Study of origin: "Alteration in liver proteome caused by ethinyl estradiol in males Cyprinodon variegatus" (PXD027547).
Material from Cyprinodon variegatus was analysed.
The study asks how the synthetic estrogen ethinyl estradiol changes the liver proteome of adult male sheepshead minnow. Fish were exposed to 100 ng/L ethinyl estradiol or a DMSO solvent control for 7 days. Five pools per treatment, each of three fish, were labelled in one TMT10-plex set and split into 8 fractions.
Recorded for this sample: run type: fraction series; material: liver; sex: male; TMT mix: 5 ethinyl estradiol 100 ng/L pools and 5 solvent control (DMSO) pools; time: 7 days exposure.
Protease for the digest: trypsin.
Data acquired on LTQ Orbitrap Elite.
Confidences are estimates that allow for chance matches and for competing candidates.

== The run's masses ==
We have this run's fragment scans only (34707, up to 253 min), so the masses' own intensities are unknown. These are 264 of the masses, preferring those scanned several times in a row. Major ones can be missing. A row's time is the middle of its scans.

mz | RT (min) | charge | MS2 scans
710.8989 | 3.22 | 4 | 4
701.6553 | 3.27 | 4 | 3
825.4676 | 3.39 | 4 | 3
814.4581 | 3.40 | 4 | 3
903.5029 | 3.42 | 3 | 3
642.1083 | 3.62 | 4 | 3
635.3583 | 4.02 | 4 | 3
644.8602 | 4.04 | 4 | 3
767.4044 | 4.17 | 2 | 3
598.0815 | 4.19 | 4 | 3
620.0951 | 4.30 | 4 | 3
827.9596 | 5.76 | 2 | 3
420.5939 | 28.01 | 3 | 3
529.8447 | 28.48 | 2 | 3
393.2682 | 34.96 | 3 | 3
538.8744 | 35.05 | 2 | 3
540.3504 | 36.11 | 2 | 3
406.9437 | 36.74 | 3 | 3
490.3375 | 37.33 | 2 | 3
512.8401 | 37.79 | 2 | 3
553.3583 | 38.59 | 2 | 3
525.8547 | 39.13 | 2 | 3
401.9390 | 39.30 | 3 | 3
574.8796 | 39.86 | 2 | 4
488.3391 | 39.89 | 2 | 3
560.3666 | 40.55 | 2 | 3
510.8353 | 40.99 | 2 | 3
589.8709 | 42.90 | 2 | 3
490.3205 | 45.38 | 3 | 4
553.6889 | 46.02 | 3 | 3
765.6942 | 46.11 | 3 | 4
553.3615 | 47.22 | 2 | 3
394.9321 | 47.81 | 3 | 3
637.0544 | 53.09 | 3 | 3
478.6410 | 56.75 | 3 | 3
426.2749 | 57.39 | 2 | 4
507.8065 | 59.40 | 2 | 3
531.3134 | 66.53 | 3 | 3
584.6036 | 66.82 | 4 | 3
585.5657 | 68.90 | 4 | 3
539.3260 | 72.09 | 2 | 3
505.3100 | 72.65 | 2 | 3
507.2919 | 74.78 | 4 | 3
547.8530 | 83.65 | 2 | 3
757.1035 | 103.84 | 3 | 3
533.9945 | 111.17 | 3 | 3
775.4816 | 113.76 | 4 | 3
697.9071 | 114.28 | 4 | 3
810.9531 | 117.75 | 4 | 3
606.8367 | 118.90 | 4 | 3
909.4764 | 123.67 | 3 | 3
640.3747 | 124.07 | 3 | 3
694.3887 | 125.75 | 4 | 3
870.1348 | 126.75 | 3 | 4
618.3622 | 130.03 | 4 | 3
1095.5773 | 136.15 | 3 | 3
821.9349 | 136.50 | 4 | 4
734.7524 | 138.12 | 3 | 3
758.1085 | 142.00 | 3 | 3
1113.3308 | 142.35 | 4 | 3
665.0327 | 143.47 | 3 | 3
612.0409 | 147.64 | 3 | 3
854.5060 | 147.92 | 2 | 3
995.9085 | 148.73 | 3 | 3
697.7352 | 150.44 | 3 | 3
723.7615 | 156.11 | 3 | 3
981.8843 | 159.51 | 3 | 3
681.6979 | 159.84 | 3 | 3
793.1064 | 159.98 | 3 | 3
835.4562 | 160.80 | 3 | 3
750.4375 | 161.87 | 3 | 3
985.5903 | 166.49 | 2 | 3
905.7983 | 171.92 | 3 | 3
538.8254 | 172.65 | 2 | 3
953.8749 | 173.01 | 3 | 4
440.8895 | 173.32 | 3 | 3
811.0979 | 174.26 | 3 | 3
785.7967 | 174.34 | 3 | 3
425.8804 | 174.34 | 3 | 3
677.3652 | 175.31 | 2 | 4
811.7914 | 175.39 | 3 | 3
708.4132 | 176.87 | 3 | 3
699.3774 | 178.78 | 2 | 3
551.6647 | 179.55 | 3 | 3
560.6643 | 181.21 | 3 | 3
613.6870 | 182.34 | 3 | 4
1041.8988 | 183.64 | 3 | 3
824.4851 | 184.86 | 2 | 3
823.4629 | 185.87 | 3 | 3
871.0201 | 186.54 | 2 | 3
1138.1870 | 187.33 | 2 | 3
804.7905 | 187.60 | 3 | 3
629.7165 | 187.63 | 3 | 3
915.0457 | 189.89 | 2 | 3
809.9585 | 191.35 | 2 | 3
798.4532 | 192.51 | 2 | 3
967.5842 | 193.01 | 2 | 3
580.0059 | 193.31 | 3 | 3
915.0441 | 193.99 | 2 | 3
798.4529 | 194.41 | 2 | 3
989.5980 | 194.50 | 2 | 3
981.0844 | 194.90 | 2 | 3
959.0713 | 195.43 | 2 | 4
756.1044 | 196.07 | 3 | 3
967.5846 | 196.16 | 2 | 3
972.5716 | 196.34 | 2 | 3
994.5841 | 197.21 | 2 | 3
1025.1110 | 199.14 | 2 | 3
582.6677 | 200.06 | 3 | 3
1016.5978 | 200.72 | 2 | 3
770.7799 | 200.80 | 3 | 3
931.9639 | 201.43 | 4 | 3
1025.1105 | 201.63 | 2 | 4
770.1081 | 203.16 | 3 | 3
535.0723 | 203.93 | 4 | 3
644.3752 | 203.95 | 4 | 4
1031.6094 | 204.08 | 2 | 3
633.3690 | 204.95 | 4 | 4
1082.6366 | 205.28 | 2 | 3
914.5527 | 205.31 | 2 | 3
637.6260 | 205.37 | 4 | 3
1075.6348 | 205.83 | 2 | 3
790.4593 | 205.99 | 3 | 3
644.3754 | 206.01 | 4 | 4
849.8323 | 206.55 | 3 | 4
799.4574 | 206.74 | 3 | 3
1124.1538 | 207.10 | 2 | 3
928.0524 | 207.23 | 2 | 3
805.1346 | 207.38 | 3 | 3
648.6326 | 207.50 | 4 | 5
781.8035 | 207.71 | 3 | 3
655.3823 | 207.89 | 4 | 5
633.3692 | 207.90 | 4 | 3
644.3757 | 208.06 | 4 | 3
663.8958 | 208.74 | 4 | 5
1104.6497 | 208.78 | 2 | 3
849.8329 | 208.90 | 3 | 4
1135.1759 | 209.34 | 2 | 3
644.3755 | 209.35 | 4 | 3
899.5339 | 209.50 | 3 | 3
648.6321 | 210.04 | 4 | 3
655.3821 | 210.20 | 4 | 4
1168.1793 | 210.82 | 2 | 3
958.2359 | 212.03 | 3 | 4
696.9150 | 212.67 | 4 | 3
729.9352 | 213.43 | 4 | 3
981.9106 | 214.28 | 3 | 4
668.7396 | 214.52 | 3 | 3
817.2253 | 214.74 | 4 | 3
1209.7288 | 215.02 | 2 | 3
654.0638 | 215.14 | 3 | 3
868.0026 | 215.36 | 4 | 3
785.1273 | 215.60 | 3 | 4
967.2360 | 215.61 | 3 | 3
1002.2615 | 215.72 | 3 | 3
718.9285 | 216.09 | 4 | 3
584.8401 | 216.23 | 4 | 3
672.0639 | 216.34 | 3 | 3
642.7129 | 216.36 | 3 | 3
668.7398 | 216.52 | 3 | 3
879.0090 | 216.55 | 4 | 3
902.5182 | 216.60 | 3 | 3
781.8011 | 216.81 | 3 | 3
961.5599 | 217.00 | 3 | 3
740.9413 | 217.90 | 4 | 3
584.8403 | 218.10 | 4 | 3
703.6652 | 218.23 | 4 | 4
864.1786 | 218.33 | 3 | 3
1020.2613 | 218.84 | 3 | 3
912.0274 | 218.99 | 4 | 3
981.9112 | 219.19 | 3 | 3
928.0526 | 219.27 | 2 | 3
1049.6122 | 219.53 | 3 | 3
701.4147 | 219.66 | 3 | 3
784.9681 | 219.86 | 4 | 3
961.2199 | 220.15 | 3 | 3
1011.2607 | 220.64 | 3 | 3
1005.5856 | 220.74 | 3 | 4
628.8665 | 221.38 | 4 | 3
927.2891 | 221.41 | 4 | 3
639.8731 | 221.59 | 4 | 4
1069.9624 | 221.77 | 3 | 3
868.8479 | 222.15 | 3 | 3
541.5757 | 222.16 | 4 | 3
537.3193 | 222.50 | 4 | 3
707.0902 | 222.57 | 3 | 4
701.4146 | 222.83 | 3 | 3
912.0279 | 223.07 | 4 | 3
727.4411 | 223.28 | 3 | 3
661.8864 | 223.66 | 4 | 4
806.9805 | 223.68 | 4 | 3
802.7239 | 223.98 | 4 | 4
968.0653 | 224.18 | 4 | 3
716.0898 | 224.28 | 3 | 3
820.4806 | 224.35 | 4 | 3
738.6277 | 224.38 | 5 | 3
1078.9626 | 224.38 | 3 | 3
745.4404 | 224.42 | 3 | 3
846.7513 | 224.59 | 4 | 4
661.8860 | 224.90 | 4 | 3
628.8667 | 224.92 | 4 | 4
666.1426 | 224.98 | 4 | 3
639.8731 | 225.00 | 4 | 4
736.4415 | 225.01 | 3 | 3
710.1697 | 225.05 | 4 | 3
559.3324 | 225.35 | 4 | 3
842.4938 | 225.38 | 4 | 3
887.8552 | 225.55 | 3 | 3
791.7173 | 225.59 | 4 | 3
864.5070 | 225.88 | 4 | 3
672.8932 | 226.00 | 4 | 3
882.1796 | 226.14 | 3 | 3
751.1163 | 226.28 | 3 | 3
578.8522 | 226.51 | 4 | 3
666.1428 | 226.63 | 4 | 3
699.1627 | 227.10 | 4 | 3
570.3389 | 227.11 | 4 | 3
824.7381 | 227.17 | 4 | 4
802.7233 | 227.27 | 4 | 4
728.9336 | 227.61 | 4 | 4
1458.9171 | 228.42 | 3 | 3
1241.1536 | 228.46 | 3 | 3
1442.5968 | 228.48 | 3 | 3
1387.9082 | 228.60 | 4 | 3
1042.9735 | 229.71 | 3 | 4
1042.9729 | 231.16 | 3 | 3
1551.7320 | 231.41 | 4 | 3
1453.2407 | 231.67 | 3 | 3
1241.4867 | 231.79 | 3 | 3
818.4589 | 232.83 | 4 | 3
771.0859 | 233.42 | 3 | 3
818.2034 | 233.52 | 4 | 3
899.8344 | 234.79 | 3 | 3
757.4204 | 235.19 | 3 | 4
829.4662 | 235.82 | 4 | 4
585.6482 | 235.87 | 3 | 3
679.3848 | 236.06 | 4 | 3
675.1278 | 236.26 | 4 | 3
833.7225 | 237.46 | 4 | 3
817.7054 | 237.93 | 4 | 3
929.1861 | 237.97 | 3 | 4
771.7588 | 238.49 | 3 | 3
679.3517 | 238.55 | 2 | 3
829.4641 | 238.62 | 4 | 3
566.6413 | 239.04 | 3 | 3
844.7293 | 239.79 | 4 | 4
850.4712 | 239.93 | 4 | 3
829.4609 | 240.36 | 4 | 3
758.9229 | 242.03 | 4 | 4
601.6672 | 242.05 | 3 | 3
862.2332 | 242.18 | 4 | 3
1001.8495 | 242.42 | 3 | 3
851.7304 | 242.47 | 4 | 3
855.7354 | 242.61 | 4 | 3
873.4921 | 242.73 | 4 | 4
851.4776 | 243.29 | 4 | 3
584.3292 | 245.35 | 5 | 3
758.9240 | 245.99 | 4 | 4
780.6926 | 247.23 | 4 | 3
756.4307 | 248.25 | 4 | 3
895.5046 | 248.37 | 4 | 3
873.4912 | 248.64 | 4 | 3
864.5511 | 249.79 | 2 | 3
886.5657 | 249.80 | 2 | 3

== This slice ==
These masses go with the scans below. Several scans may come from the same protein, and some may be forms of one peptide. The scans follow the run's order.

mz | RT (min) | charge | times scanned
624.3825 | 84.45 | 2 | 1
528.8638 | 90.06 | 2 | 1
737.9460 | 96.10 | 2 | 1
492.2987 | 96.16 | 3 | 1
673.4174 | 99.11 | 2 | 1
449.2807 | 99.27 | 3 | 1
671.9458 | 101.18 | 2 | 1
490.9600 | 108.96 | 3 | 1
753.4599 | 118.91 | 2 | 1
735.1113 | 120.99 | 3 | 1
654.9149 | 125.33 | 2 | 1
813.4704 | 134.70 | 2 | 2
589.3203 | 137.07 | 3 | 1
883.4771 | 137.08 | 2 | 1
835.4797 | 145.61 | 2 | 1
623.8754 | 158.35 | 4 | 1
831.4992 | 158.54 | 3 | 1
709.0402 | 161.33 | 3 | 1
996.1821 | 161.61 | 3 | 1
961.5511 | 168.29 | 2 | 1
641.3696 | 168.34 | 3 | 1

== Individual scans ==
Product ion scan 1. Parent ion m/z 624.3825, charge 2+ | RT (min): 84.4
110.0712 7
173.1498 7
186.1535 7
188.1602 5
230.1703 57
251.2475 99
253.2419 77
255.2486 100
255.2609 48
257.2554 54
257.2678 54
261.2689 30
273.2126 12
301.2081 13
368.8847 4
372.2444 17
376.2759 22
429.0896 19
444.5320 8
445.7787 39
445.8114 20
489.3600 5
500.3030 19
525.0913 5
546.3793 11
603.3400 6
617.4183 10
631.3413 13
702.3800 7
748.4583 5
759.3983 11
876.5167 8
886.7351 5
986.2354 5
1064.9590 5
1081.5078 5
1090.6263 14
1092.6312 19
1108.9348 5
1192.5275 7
Candidate peptides:
  (tmt)-AAQMAGLK(tmt) [firm]
Protein: Hypoxia up-regulated protein 1 (A0A3Q2FCG5)
Matched peaks: 376.2759: y_1; 489.3600: y_2; 546.3793: y_3; 617.4183: y_4; 748.4583: y_5; 876.5167: y_6; 301.2081: b_1; 372.2444: b_2; 500.3030: b_3; 631.3413: b_4; 702.3800: b_5; 759.3983: b_6; 273.2126: a_1; 230.1703: intact tag

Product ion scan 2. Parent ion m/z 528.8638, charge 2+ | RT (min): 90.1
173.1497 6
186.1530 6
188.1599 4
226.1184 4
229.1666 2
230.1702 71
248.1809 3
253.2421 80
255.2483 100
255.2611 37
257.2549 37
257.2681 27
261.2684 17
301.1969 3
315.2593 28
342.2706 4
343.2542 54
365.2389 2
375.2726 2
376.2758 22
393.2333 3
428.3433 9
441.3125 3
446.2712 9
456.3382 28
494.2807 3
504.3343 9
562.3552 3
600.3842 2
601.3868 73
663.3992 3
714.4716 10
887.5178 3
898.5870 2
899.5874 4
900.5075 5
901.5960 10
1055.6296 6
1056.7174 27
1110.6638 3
Candidate peptides: no reliable match

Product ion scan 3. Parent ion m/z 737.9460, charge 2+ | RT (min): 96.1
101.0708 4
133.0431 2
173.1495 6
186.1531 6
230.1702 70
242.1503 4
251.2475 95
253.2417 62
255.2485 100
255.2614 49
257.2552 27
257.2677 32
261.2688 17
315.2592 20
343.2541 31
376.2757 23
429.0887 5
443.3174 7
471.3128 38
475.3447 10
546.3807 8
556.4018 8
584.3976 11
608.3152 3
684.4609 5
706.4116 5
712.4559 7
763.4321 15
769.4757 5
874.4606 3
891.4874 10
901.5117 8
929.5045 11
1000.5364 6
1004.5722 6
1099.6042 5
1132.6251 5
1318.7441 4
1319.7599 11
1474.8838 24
Candidate peptides:
  (tmt)-LQLQGC(cam)AVK(tmt) [firm]
Protein: Arginase (A0A3Q2DDG9)
Matched peaks: 376.2757: y_1; 475.3447: y_2; 546.3807: y_3; 706.4116: y_4; 763.4321: y_5; 891.4874: y_6; 1004.5722: y_7; 1132.6251: y_8; 343.2541: b_1; 471.3128: b_2; 584.3976: b_3; 712.4559: b_4; 769.4757: b_5; 929.5045: b_6; 1000.5364: b_7; 1099.6042: b_8; 874.4606: y_6-NH3; 315.2592: a_1; 443.3174: a_2; 556.4018: a_3; 684.4609: a_4; 901.5117: a_6; 1474.8838: prec; 101.0708: Imm-Q; 133.0431: Imm-C(cam); 230.1702: intact tag

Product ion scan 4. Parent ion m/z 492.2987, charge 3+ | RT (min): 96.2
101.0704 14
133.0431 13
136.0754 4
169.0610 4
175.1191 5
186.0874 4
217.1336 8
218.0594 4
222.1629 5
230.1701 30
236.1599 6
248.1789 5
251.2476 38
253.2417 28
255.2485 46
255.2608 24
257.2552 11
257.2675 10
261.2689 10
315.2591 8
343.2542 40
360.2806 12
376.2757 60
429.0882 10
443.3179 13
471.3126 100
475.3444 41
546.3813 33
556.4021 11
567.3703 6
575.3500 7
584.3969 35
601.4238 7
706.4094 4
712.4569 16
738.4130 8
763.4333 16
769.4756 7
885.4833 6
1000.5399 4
The same neutral mass as scan 3, at another charge and at about the same time. The peaks in common include that scan's b_4, b_5, b_7, y_1, y_2, y_3, y_4 and y_5.
Candidate peptides:
  (tmt)-LQLQGC(cam)AVK(tmt) [firm]
Protein: Arginase (A0A3Q2DDG9)
Matched peaks: 376.2757: y_1; 475.3444: y_2; 546.3813: y_3; 706.4094: y_4; 763.4333: y_5; 343.2542: b_1; 471.3126: b_2; 584.3969: b_3; 712.4569: b_4; 769.4756: b_5; 1000.5399: b_7; 567.3703: b_3-NH3; 315.2591: a_1; 443.3179: a_2; 556.4021: a_3; 186.0874: int. QG; 218.0594: int. GC(cam); 101.0704: Imm-Q; 133.0431: Imm-C(cam); 230.1701: intact tag

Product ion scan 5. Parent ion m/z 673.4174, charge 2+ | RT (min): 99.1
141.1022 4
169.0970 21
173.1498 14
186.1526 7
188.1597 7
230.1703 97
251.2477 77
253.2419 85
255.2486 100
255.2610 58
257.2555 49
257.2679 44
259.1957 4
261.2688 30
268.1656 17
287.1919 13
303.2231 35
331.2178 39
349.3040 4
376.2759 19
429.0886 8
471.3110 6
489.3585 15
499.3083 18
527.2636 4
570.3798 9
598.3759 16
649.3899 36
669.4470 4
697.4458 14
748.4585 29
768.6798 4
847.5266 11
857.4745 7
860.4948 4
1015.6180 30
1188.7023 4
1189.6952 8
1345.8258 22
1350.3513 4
Candidate peptides:
  (tmt)-TPAVVC(cam)LK(tmt) [firm]
Protein: Hypoxia up-regulated protein 1 (A0A3Q2FCG5)
Matched peaks: 376.2759: y_1; 489.3585: y_2; 649.3899: y_3; 748.4585: y_4; 847.5266: y_5; 1015.6180: y_7; 331.2178: b_1; 499.3083: b_3; 598.3759: b_4; 697.4458: b_5; 857.4745: b_6; 303.2231: a_1; 471.3110: a_3; 570.3798: a_4; 669.4470: a_5; 1345.8258: prec; 268.1656: int. PAV; 527.2636: int. PAVVC(cam); 230.1703: intact tag

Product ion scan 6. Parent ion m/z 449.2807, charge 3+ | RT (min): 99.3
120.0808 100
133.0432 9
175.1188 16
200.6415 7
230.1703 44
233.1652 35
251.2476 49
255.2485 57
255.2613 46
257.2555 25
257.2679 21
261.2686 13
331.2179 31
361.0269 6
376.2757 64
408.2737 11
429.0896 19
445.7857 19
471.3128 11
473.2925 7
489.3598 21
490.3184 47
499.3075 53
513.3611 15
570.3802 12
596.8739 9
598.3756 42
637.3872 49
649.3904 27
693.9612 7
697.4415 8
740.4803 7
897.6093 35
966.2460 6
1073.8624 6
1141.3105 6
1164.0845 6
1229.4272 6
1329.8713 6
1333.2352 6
Same neutral mass as scan 5, at another charge and at about the same time. Shared peaks include scan 5's b_1, b_3, b_4, b_5, y_1, y_2 and y_3.
Candidate peptides:
  (tmt)-TPAVVC(cam)LK(tmt) [firm]
Protein: Hypoxia up-regulated protein 1 (A0A3Q2FCG5)
Matched peaks: 376.2757: y_1; 489.3598: y_2; 649.3904: y_3; 331.2179: b_1; 499.3075: b_3; 598.3756: b_4; 697.4415: b_5; 471.3128: a_3; 570.3802: a_4; 133.0432: Imm-C(cam); 230.1703: intact tag

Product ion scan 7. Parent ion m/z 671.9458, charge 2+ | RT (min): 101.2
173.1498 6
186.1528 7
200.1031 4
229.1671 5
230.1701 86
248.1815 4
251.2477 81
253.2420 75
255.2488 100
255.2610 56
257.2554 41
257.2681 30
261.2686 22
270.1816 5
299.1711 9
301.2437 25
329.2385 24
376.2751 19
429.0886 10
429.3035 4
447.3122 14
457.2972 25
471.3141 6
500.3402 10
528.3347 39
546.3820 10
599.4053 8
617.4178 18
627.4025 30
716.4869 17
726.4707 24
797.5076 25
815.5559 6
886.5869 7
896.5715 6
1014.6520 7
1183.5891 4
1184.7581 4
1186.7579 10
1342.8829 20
Candidate peptides:
  (tmt)-VQAVVAVAK(tmt) [firm]
Protein: Spectrin beta, non-erythrocytic 1 (A0A3Q2FLU7)
Matched peaks: 376.2751: y_1; 447.3122: y_2; 546.3820: y_3; 617.4178: y_4; 716.4869: y_5; 815.5559: y_6; 886.5869: y_7; 1014.6520: y_8; 329.2385: b_1; 457.2972: b_2; 528.3347: b_3; 627.4025: b_4; 726.4707: b_5; 797.5076: b_6; 896.5715: b_7; 599.4053: y_4-H2O; 301.2437: a_1; 429.3035: a_2; 500.3402: a_3; 1342.8829: prec; 270.1816: int. AVV; 299.1711: int. QAV; 230.1701: intact tag

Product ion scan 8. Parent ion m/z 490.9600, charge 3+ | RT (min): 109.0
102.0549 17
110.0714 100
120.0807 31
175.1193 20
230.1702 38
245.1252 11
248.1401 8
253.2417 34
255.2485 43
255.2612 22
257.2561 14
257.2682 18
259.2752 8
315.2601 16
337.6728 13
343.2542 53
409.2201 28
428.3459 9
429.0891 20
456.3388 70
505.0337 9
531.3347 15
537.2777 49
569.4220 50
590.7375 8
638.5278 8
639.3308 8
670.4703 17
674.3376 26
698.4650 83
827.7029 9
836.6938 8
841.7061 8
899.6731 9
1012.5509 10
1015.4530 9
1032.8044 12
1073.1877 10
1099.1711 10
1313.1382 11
Candidate peptides:
  (tmt)-LLLEVHQFSR [firm]
Protein: Spectrin beta, non-erythrocytic 1 (A0A3Q2FLU7)
Matched peaks: 175.1193: y_1; 409.2201: y_3; 537.2777: y_4; 674.3376: y_5; 337.6728: y_5++; 343.2542: b_1; 456.3388: b_2; 569.4220: b_3; 698.4650: b_4; 245.1252: y_2-NH3; 315.2601: a_1; 428.3459: a_2; 670.4703: a_4; 102.0549: Imm-E; 110.0714: Imm-H; 120.0807: Imm-F; 230.1702: intact tag

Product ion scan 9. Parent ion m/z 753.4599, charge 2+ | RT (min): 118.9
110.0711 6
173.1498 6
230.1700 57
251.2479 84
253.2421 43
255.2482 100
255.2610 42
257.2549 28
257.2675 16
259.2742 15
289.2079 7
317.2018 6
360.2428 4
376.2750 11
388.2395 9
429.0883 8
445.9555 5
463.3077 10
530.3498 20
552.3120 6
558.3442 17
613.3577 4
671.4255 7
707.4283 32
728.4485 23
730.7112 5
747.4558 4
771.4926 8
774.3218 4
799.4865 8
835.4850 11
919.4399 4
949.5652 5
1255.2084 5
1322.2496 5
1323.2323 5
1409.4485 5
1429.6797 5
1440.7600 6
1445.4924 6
Candidate peptides:
  (tmt)-SAGIIGAPFSK(tmt) [firm]
Protein: Arginase (A0A3Q2DDG9)
Matched peaks: 376.2750: y_1; 463.3077: y_2; 707.4283: y_4; 835.4850: y_6; 317.2018: b_1; 388.2395: b_2; 558.3442: b_4; 671.4255: b_5; 728.4485: b_6; 799.4865: b_7; 289.2079: a_1; 360.2428: a_2; 530.3498: a_4; 771.4926: a_7; 230.1700: intact tag

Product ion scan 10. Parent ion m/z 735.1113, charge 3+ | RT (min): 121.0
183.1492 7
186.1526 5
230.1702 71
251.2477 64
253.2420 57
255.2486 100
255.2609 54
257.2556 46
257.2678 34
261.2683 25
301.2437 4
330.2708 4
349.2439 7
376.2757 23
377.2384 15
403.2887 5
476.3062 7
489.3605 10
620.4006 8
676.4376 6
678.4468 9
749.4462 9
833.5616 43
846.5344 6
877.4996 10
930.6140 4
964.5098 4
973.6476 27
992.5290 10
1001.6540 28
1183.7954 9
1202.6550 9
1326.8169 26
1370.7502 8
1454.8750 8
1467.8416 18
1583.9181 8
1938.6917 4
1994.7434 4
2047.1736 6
Candidate peptides:
  (tmt)-FVK(tmt)PAPIDQEMLK(tmt) [firm]
Protein: Serine--tRNA ligase, cytoplasmic (A0A3Q2ECX2)
Matched peaks: 376.2757: y_1; 489.3605: y_2; 620.4006: y_3; 749.4462: y_4; 877.4996: y_5; 992.5290: y_6; 1202.6550: y_8; 1370.7502: y_10; 377.2384: b_1; 476.3062: b_2; 833.5616: b_3; 930.6140: b_4; 1001.6540: b_5; 1326.8169: b_8; 1454.8750: b_9; 1583.9181: b_10; 349.2439: a_1; 230.1702: intact tag

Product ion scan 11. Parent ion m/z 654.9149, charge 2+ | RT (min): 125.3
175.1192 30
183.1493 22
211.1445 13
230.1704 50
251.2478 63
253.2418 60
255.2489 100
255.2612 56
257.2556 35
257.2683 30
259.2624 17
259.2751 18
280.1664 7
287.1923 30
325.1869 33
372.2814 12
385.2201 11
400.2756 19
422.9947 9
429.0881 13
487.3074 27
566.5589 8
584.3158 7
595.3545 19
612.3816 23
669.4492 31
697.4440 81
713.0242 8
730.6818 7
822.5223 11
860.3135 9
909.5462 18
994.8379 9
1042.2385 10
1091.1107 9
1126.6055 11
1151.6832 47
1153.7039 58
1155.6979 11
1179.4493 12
Candidate peptides:
  (tmt)-GISPIPINLR [firm]
Protein: Dynamin-2 (A0A3Q2C6A5)
Matched peaks: 175.1192: y_1; 612.3816: y_5; 822.5223: y_7; 909.5462: y_8; 287.1923: b_1; 400.2756: b_2; 487.3074: b_3; 697.4440: b_5; 385.2201: y_3-NH3; 595.3545: y_5-NH3; 372.2814: a_2; 669.4492: a_5; 325.1869: int. PIN; 230.1704: intact tag

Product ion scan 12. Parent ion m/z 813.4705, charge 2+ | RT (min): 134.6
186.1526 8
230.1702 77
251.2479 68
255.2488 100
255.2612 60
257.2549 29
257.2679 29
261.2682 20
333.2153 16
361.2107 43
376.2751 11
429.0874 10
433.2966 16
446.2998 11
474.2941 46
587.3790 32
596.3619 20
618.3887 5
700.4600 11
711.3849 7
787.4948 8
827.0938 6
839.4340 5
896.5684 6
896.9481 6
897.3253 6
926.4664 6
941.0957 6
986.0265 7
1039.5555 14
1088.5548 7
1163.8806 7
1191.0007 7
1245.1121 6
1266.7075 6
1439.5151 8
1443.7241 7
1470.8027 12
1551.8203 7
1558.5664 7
Candidate peptides:
  (tmt)-MLLLSQDYGK(tmt) [firm]
Protein: Spectrin beta, non-erythrocytic 1 (A0A3Q2FLU7)
Matched peaks: 376.2751: y_1; 433.2966: y_2; 596.3619: y_3; 711.3849: y_4; 839.4340: y_5; 926.4664: y_6; 1039.5555: y_7; 361.2107: b_1; 474.2941: b_2; 587.3790: b_3; 700.4600: b_4; 787.4948: b_5; 333.2153: a_1; 446.2998: a_2; 230.1702: intact tag

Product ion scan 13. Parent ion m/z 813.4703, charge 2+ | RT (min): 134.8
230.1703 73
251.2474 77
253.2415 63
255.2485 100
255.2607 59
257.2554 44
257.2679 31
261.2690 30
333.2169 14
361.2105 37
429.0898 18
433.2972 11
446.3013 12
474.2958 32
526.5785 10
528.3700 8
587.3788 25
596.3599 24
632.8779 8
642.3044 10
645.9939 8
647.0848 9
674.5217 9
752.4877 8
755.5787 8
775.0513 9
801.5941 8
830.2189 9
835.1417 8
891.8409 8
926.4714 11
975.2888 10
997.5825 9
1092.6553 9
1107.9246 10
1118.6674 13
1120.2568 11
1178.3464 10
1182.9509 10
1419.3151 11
Same precursor as scan 12 and at about the same time. Shared peaks include scan 12's b_1, b_2, b_3, y_2, y_3 and y_6.
Candidate peptides:
  (tmt)-MLLLSQDYGK(tmt) [firm]
Protein: Spectrin beta, non-erythrocytic 1 (A0A3Q2FLU7)
Matched peaks: 433.2972: y_2; 596.3599: y_3; 926.4714: y_6; 361.2105: b_1; 474.2958: b_2; 587.3788: b_3; 333.2169: a_1; 446.3013: a_2; 230.1703: intact tag

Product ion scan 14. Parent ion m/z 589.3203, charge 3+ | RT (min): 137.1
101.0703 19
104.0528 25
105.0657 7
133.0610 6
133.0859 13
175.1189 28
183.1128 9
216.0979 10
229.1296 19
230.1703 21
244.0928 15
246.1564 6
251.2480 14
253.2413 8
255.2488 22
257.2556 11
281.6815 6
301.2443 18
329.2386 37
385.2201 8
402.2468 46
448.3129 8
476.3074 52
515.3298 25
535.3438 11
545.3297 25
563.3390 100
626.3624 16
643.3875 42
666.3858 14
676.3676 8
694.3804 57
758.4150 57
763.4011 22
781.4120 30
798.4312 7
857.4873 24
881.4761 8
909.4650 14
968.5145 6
Candidate peptides:
  (tmt)-VFSMSQVDQLGVAR [firm]
Protein: Arginase (A0A3Q2DDG9)
Matched peaks: 175.1189: y_1; 246.1564: y_2; 402.2468: y_4; 515.3298: y_5; 643.3875: y_6; 758.4150: y_7; 857.4873: y_8; 329.2386: b_1; 476.3074: b_2; 563.3390: b_3; 694.3804: b_4; 781.4120: b_5; 909.4650: b_6; 229.1296: y_2-NH3; 385.2201: y_4-NH3; 626.3624: y_6-NH3; 968.5145: y_9-NH3; 545.3297: b_3-H2O; 676.3676: b_4-H2O; 763.4011: b_5-H2O; 301.2443: a_1; 448.3129: a_2; 535.3438: a_3; 666.3858: a_4; 881.4761: a_6; 216.0979: int. SQ; 244.0928: int. DQ; 101.0703: Imm-Q; 104.0528: Imm-M; 230.1703: intact tag

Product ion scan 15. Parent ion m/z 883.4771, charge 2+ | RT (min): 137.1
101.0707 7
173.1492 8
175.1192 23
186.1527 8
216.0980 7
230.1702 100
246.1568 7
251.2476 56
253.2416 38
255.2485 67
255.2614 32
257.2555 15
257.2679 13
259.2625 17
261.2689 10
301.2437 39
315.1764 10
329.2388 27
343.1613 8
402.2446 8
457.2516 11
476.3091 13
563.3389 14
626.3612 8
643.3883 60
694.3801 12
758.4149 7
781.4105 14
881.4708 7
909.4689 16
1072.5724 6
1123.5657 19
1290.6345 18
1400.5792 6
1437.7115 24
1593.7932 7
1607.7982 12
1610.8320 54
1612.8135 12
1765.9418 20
The same neutral mass as scan 14, at another charge and at about the same time. The peaks in common include that scan's b_4, b_5, b_6, y_1, y_2, y_4, y_6 and y_7.
Candidate peptides:
  (tmt)-VFSMSQVDQLGVAR [firm]
Protein: Arginase (A0A3Q2DDG9)
Matched peaks: 175.1192: y_1; 246.1568: y_2; 402.2446: y_4; 643.3883: y_6; 758.4149: y_7; 1072.5724: y_10; 1437.7115: y_13; 329.2388: b_1; 476.3091: b_2; 563.3389: b_3; 694.3801: b_4; 781.4105: b_5; 909.4689: b_6; 1123.5657: b_8; 626.3612: y_6-NH3; 301.2437: a_1; 881.4708: a_6; 1765.9418: prec; 343.1613: int. QVD; 101.0707: Imm-Q; 230.1702: intact tag

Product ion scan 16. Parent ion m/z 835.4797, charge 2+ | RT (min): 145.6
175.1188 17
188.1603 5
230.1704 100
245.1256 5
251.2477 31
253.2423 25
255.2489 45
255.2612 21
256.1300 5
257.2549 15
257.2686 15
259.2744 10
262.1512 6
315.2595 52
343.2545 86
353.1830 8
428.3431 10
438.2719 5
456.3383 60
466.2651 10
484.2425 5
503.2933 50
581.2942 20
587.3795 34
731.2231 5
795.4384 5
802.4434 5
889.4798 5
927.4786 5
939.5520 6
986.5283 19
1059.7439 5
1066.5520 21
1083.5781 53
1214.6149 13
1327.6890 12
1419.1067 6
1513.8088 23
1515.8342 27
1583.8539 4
Candidate peptides:
  (tmt)-IIMPPSALDQLSR [firm]
Protein: Ubiquitin recognition factor in ER-associated degradation protein 1 (A0A3Q2GN52)
Matched peaks: 175.1188: y_1; 262.1512: y_2; 503.2933: y_4; 802.4434: y_7; 889.4798: y_8; 986.5283: y_9; 1083.5781: y_10; 1214.6149: y_11; 343.2545: b_1; 456.3383: b_2; 587.3795: b_3; 939.5520: b_7; 245.1256: y_2-NH3; 1066.5520: y_10-NH3; 315.2595: a_1; 428.3431: a_2; 256.1300: int. PSA; 353.1830: int. PPSA; 466.2651: int. PPSAL; 484.2425: int. PSALD; 581.2942: int. PPSALD; 230.1704: intact tag

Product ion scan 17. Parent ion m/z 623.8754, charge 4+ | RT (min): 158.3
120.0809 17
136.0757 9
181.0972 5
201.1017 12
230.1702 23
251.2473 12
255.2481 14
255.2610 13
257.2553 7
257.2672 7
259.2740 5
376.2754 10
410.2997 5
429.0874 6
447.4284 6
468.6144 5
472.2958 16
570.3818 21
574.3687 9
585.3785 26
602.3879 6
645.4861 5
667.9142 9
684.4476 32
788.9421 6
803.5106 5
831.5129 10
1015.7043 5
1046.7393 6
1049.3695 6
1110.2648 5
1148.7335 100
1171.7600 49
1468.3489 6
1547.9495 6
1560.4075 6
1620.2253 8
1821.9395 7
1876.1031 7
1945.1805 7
Candidate peptides:
  (tmt)-IEIVFPTEYPFK(tmt)PPK(tmt) [firm]
Protein: E2 ubiquitin-conjugating enzyme (A0A3Q2ECQ2)
Matched peaks: 376.2754: y_1; 570.3818: y_3; 1171.7600: y_6; 667.9142: y_7++; 472.2958: b_2; 585.3785: b_3; 684.4476: b_4; 831.5129: b_5; 602.3879: int. PFK(tmt); 120.0809: Imm-F; 136.0757: Imm-Y; 230.1702: intact tag

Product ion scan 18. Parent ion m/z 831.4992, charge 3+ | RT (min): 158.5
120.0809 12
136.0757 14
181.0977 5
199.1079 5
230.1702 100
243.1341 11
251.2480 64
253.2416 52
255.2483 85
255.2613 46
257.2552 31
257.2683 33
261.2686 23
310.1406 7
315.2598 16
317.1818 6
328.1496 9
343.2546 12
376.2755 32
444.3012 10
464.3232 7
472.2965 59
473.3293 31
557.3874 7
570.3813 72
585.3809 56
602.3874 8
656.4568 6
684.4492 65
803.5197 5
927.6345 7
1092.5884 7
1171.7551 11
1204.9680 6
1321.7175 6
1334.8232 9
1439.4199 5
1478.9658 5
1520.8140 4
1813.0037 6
The same neutral mass as scan 17, at another charge and at about the same time. Shared peaks include that scan's b_2, b_3, b_4, y_1, y_3 and y_6.
Candidate peptides:
  (tmt)-IEIVFPTEYPFK(tmt)PPK(tmt) [firm]
Protein: E2 ubiquitin-conjugating enzyme (A0A3Q2ECQ2)
Matched peaks: 376.2755: y_1; 473.3293: y_2; 570.3813: y_3; 927.6345: y_4; 464.3232: y_4++; 1171.7551: y_6; 1334.8232: y_7; 343.2546: b_1; 472.2965: b_2; 585.3809: b_3; 684.4492: b_4; 1321.7175: b_9; 315.2598: a_1; 444.3012: a_2; 557.3874: a_3; 656.4568: a_4; 181.0977: int. PT-H2O; 199.1079: int. PT; 243.1341: int. EI; 310.1406: int. PTE-H2O; 328.1496: int. PTE; 602.3874: int. PFK(tmt); 120.0809: Imm-F; 136.0757: Imm-Y; 230.1702: intact tag

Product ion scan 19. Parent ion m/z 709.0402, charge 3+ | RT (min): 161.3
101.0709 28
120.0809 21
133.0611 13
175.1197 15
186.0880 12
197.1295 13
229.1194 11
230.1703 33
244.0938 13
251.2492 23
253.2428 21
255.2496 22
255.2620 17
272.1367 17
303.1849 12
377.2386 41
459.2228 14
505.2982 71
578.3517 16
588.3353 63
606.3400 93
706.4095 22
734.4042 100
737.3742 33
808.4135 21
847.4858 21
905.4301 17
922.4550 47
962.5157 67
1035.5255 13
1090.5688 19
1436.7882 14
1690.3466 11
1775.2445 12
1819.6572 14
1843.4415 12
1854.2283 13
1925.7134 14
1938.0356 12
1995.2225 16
Candidate peptides:
  (tmt)-FQTQLDQLNAMGFINR [firm]
Protein: Ubiquilin-4 (A0A3Q2FMT7)
Matched peaks: 175.1197: y_1; 737.3742: y_6; 808.4135: y_7; 922.4550: y_8; 1035.5255: y_9; 377.2386: b_1; 505.2982: b_2; 606.3400: b_3; 734.4042: b_4; 847.4858: b_5; 962.5157: b_6; 1090.5688: b_7; 272.1367: y_2-NH3; 905.4301: y_8-NH3; 588.3353: b_3-H2O; 578.3517: a_3; 706.4095: a_4; 186.0880: int. NA; 229.1194: int. LD; 244.0938: int. DQ; 101.0709: Imm-Q; 120.0809: Imm-F; 230.1703: intact tag

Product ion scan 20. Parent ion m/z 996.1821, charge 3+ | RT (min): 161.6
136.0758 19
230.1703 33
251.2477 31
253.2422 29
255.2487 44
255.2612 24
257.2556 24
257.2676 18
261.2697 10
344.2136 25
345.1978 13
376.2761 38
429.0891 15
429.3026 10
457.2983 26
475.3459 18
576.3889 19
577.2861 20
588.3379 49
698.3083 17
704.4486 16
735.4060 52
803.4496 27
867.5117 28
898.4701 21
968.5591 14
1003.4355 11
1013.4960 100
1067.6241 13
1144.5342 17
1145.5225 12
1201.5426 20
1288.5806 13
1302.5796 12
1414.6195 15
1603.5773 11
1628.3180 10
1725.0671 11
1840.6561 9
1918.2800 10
Candidate peptides:
  (tmt)-NIMFYDMGSGSTTATIVTYQTVK(tmt) [firm]
Protein: Hypoxia up-regulated protein 1 (A0A3Q2FCG5)
Matched peaks: 376.2761: y_1; 475.3459: y_2; 576.3889: y_3; 704.4486: y_4; 867.5117: y_5; 968.5591: y_6; 1067.6241: y_7; 344.2136: b_1; 457.2983: b_2; 588.3379: b_3; 735.4060: b_4; 898.4701: b_5; 1013.4960: b_6; 1144.5342: b_7; 1201.5426: b_8; 1288.5806: b_9; 1414.6195: b_11-H2O; 429.3026: a_2; 136.0758: Imm-Y; 230.1703: intact tag

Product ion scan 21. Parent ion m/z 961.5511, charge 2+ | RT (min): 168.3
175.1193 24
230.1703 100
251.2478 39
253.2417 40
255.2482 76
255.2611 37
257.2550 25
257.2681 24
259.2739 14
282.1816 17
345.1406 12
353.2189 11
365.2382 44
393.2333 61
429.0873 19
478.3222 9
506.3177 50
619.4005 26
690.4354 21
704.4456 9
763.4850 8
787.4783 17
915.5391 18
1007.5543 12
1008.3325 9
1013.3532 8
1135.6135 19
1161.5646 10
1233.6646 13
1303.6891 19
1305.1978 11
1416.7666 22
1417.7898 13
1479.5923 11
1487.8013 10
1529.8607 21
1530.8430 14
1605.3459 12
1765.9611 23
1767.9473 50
Candidate peptides:
  (tmt)-YLIATSEQPIAAFLR [firm]
Protein: Serine--tRNA ligase, cytoplasmic (A0A3Q2ECX2)
Matched peaks: 175.1193: y_1; 787.4783: y_7; 915.5391: y_8; 1303.6891: y_12; 1529.8607: y_14; 393.2333: b_1; 506.3177: b_2; 619.4005: b_3; 690.4354: b_4; 1007.5543: b_7; 1135.6135: b_8; 1416.7666: b_11; 1487.8013: b_12; 365.2382: a_1; 478.3222: a_2; 282.1816: int. PIA; 345.1406: int. SEQ; 353.2189: int. PIAA; 230.1703: intact tag

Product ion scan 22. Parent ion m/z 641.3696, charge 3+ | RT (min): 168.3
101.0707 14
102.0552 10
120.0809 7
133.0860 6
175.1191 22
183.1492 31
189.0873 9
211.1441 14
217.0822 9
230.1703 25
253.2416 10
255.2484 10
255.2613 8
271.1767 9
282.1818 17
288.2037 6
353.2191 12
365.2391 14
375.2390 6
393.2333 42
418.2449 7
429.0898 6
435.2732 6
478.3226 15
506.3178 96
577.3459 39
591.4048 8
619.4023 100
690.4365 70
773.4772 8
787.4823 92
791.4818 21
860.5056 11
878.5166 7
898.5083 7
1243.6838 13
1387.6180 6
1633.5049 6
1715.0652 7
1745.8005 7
The same neutral mass as scan 21, at another charge and at about the same time. Recurring here: scan 21's b_1, b_2, b_3, b_4, y_1 and y_7.
Candidate peptides:
  (tmt)-YLIATSEQPIAAFLR [firm]
Protein: Serine--tRNA ligase, cytoplasmic (A0A3Q2ECX2)
Matched peaks: 175.1191: y_1; 288.2037: y_2; 435.2732: y_3; 577.3459: y_5; 787.4823: y_7; 393.2333: b_1; 506.3178: b_2; 619.4023: b_3; 690.4365: b_4; 791.4818: b_5; 878.5166: b_6; 271.1767: y_2-NH3; 418.2449: y_3-NH3; 898.5083: y_8-NH3; 773.4772: b_5-H2O; 860.5056: b_6-H2O; 365.2391: a_1; 478.3226: a_2; 591.4048: a_3; 183.1492: int. PI-CO; 189.0873: int. TS; 211.1441: int. PI; 217.0822: int. SE; 282.1818: int. PIA; 353.2191: int. PIAA; 101.0707: Imm-Q; 102.0552: Imm-E; 120.0809: Imm-F; 230.1703: intact tag

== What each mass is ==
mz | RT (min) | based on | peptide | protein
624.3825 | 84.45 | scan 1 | (tmt)-AAQMAGLK(tmt) | Hypoxia up-regulated protein 1 (A0A3Q2FCG5)
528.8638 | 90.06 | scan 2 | unknown | -
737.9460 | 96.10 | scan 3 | (tmt)-LQLQGC(cam)AVK(tmt) | Arginase (A0A3Q2DDG9)
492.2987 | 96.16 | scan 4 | (tmt)-LQLQGC(cam)AVK(tmt) | Arginase (A0A3Q2DDG9)
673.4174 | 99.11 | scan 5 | (tmt)-TPAVVC(cam)LK(tmt) | Hypoxia up-regulated protein 1 (A0A3Q2FCG5)
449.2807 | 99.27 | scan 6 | (tmt)-TPAVVC(cam)LK(tmt) | Hypoxia up-regulated protein 1 (A0A3Q2FCG5)
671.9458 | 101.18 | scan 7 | (tmt)-VQAVVAVAK(tmt) | Spectrin beta, non-erythrocytic 1 (A0A3Q2FLU7)
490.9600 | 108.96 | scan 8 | (tmt)-LLLEVHQFSR | Spectrin beta, non-erythrocytic 1 (A0A3Q2FLU7)
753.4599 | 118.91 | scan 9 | (tmt)-SAGIIGAPFSK(tmt) | Arginase (A0A3Q2DDG9)
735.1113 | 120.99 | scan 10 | (tmt)-FVK(tmt)PAPIDQEMLK(tmt) | Serine--tRNA ligase, cytoplasmic (A0A3Q2ECX2)
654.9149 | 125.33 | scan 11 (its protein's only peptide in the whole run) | (tmt)-GISPIPINLR | Dynamin-2 (A0A3Q2C6A5) (rests on one peptide)
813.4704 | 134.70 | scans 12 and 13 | (tmt)-MLLLSQDYGK(tmt) | Spectrin beta, non-erythrocytic 1 (A0A3Q2FLU7)
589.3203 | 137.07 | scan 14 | (tmt)-VFSMSQVDQLGVAR | Arginase (A0A3Q2DDG9)
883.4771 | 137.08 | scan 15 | (tmt)-VFSMSQVDQLGVAR | Arginase (A0A3Q2DDG9)
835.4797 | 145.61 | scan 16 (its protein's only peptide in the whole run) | (tmt)-IIMPPSALDQLSR | Ubiquitin recognition factor in ER-associated degradation protein 1 (A0A3Q2GN52) (rests on one peptide)
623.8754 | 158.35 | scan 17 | (tmt)-IEIVFPTEYPFK(tmt)PPK(tmt) | E2 ubiquitin-conjugating enzyme (A0A3Q2ECQ2)
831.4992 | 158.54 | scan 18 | (tmt)-IEIVFPTEYPFK(tmt)PPK(tmt) | E2 ubiquitin-conjugating enzyme (A0A3Q2ECQ2)
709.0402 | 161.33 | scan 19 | (tmt)-FQTQLDQLNAMGFINR | Ubiquilin-4 (A0A3Q2FMT7)
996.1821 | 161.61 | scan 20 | (tmt)-NIMFYDMGSGSTTATIVTYQTVK(tmt) | Hypoxia up-regulated protein 1 (A0A3Q2FCG5)
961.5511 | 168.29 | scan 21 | (tmt)-YLIATSEQPIAAFLR | Serine--tRNA ligase, cytoplasmic (A0A3Q2ECX2)
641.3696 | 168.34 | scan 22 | (tmt)-YLIATSEQPIAAFLR | Serine--tRNA ligase, cytoplasmic (A0A3Q2ECX2)

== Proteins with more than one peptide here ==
- Scans 1, 5, 6 and 20: 3 peptides of Hypoxia up-regulated protein 1 (A0A3Q2FCG5). These scans cover residues 67-74, 189-196 and 225-247 of its 952 residues.
- Scans 3, 4, 9, 14 and 15: 3 peptides of Arginase (A0A3Q2DDG9). These scans cover residues 40-50, 73-81 and 230-243 of its 354 residues.
- Scans 7, 8, 12 and 13: 3 peptides of Spectrin beta, non-erythrocytic 1 (A0A3Q2FLU7). These scans cover residues 355-363, 426-435 and 1890-1899 of its 1991 residues.
- Scans 10, 21 and 22: 2 peptides of Serine--tRNA ligase, cytoplasmic (A0A3Q2ECX2). These scans cover residues 267-281 and 470-482 of its 512 residues.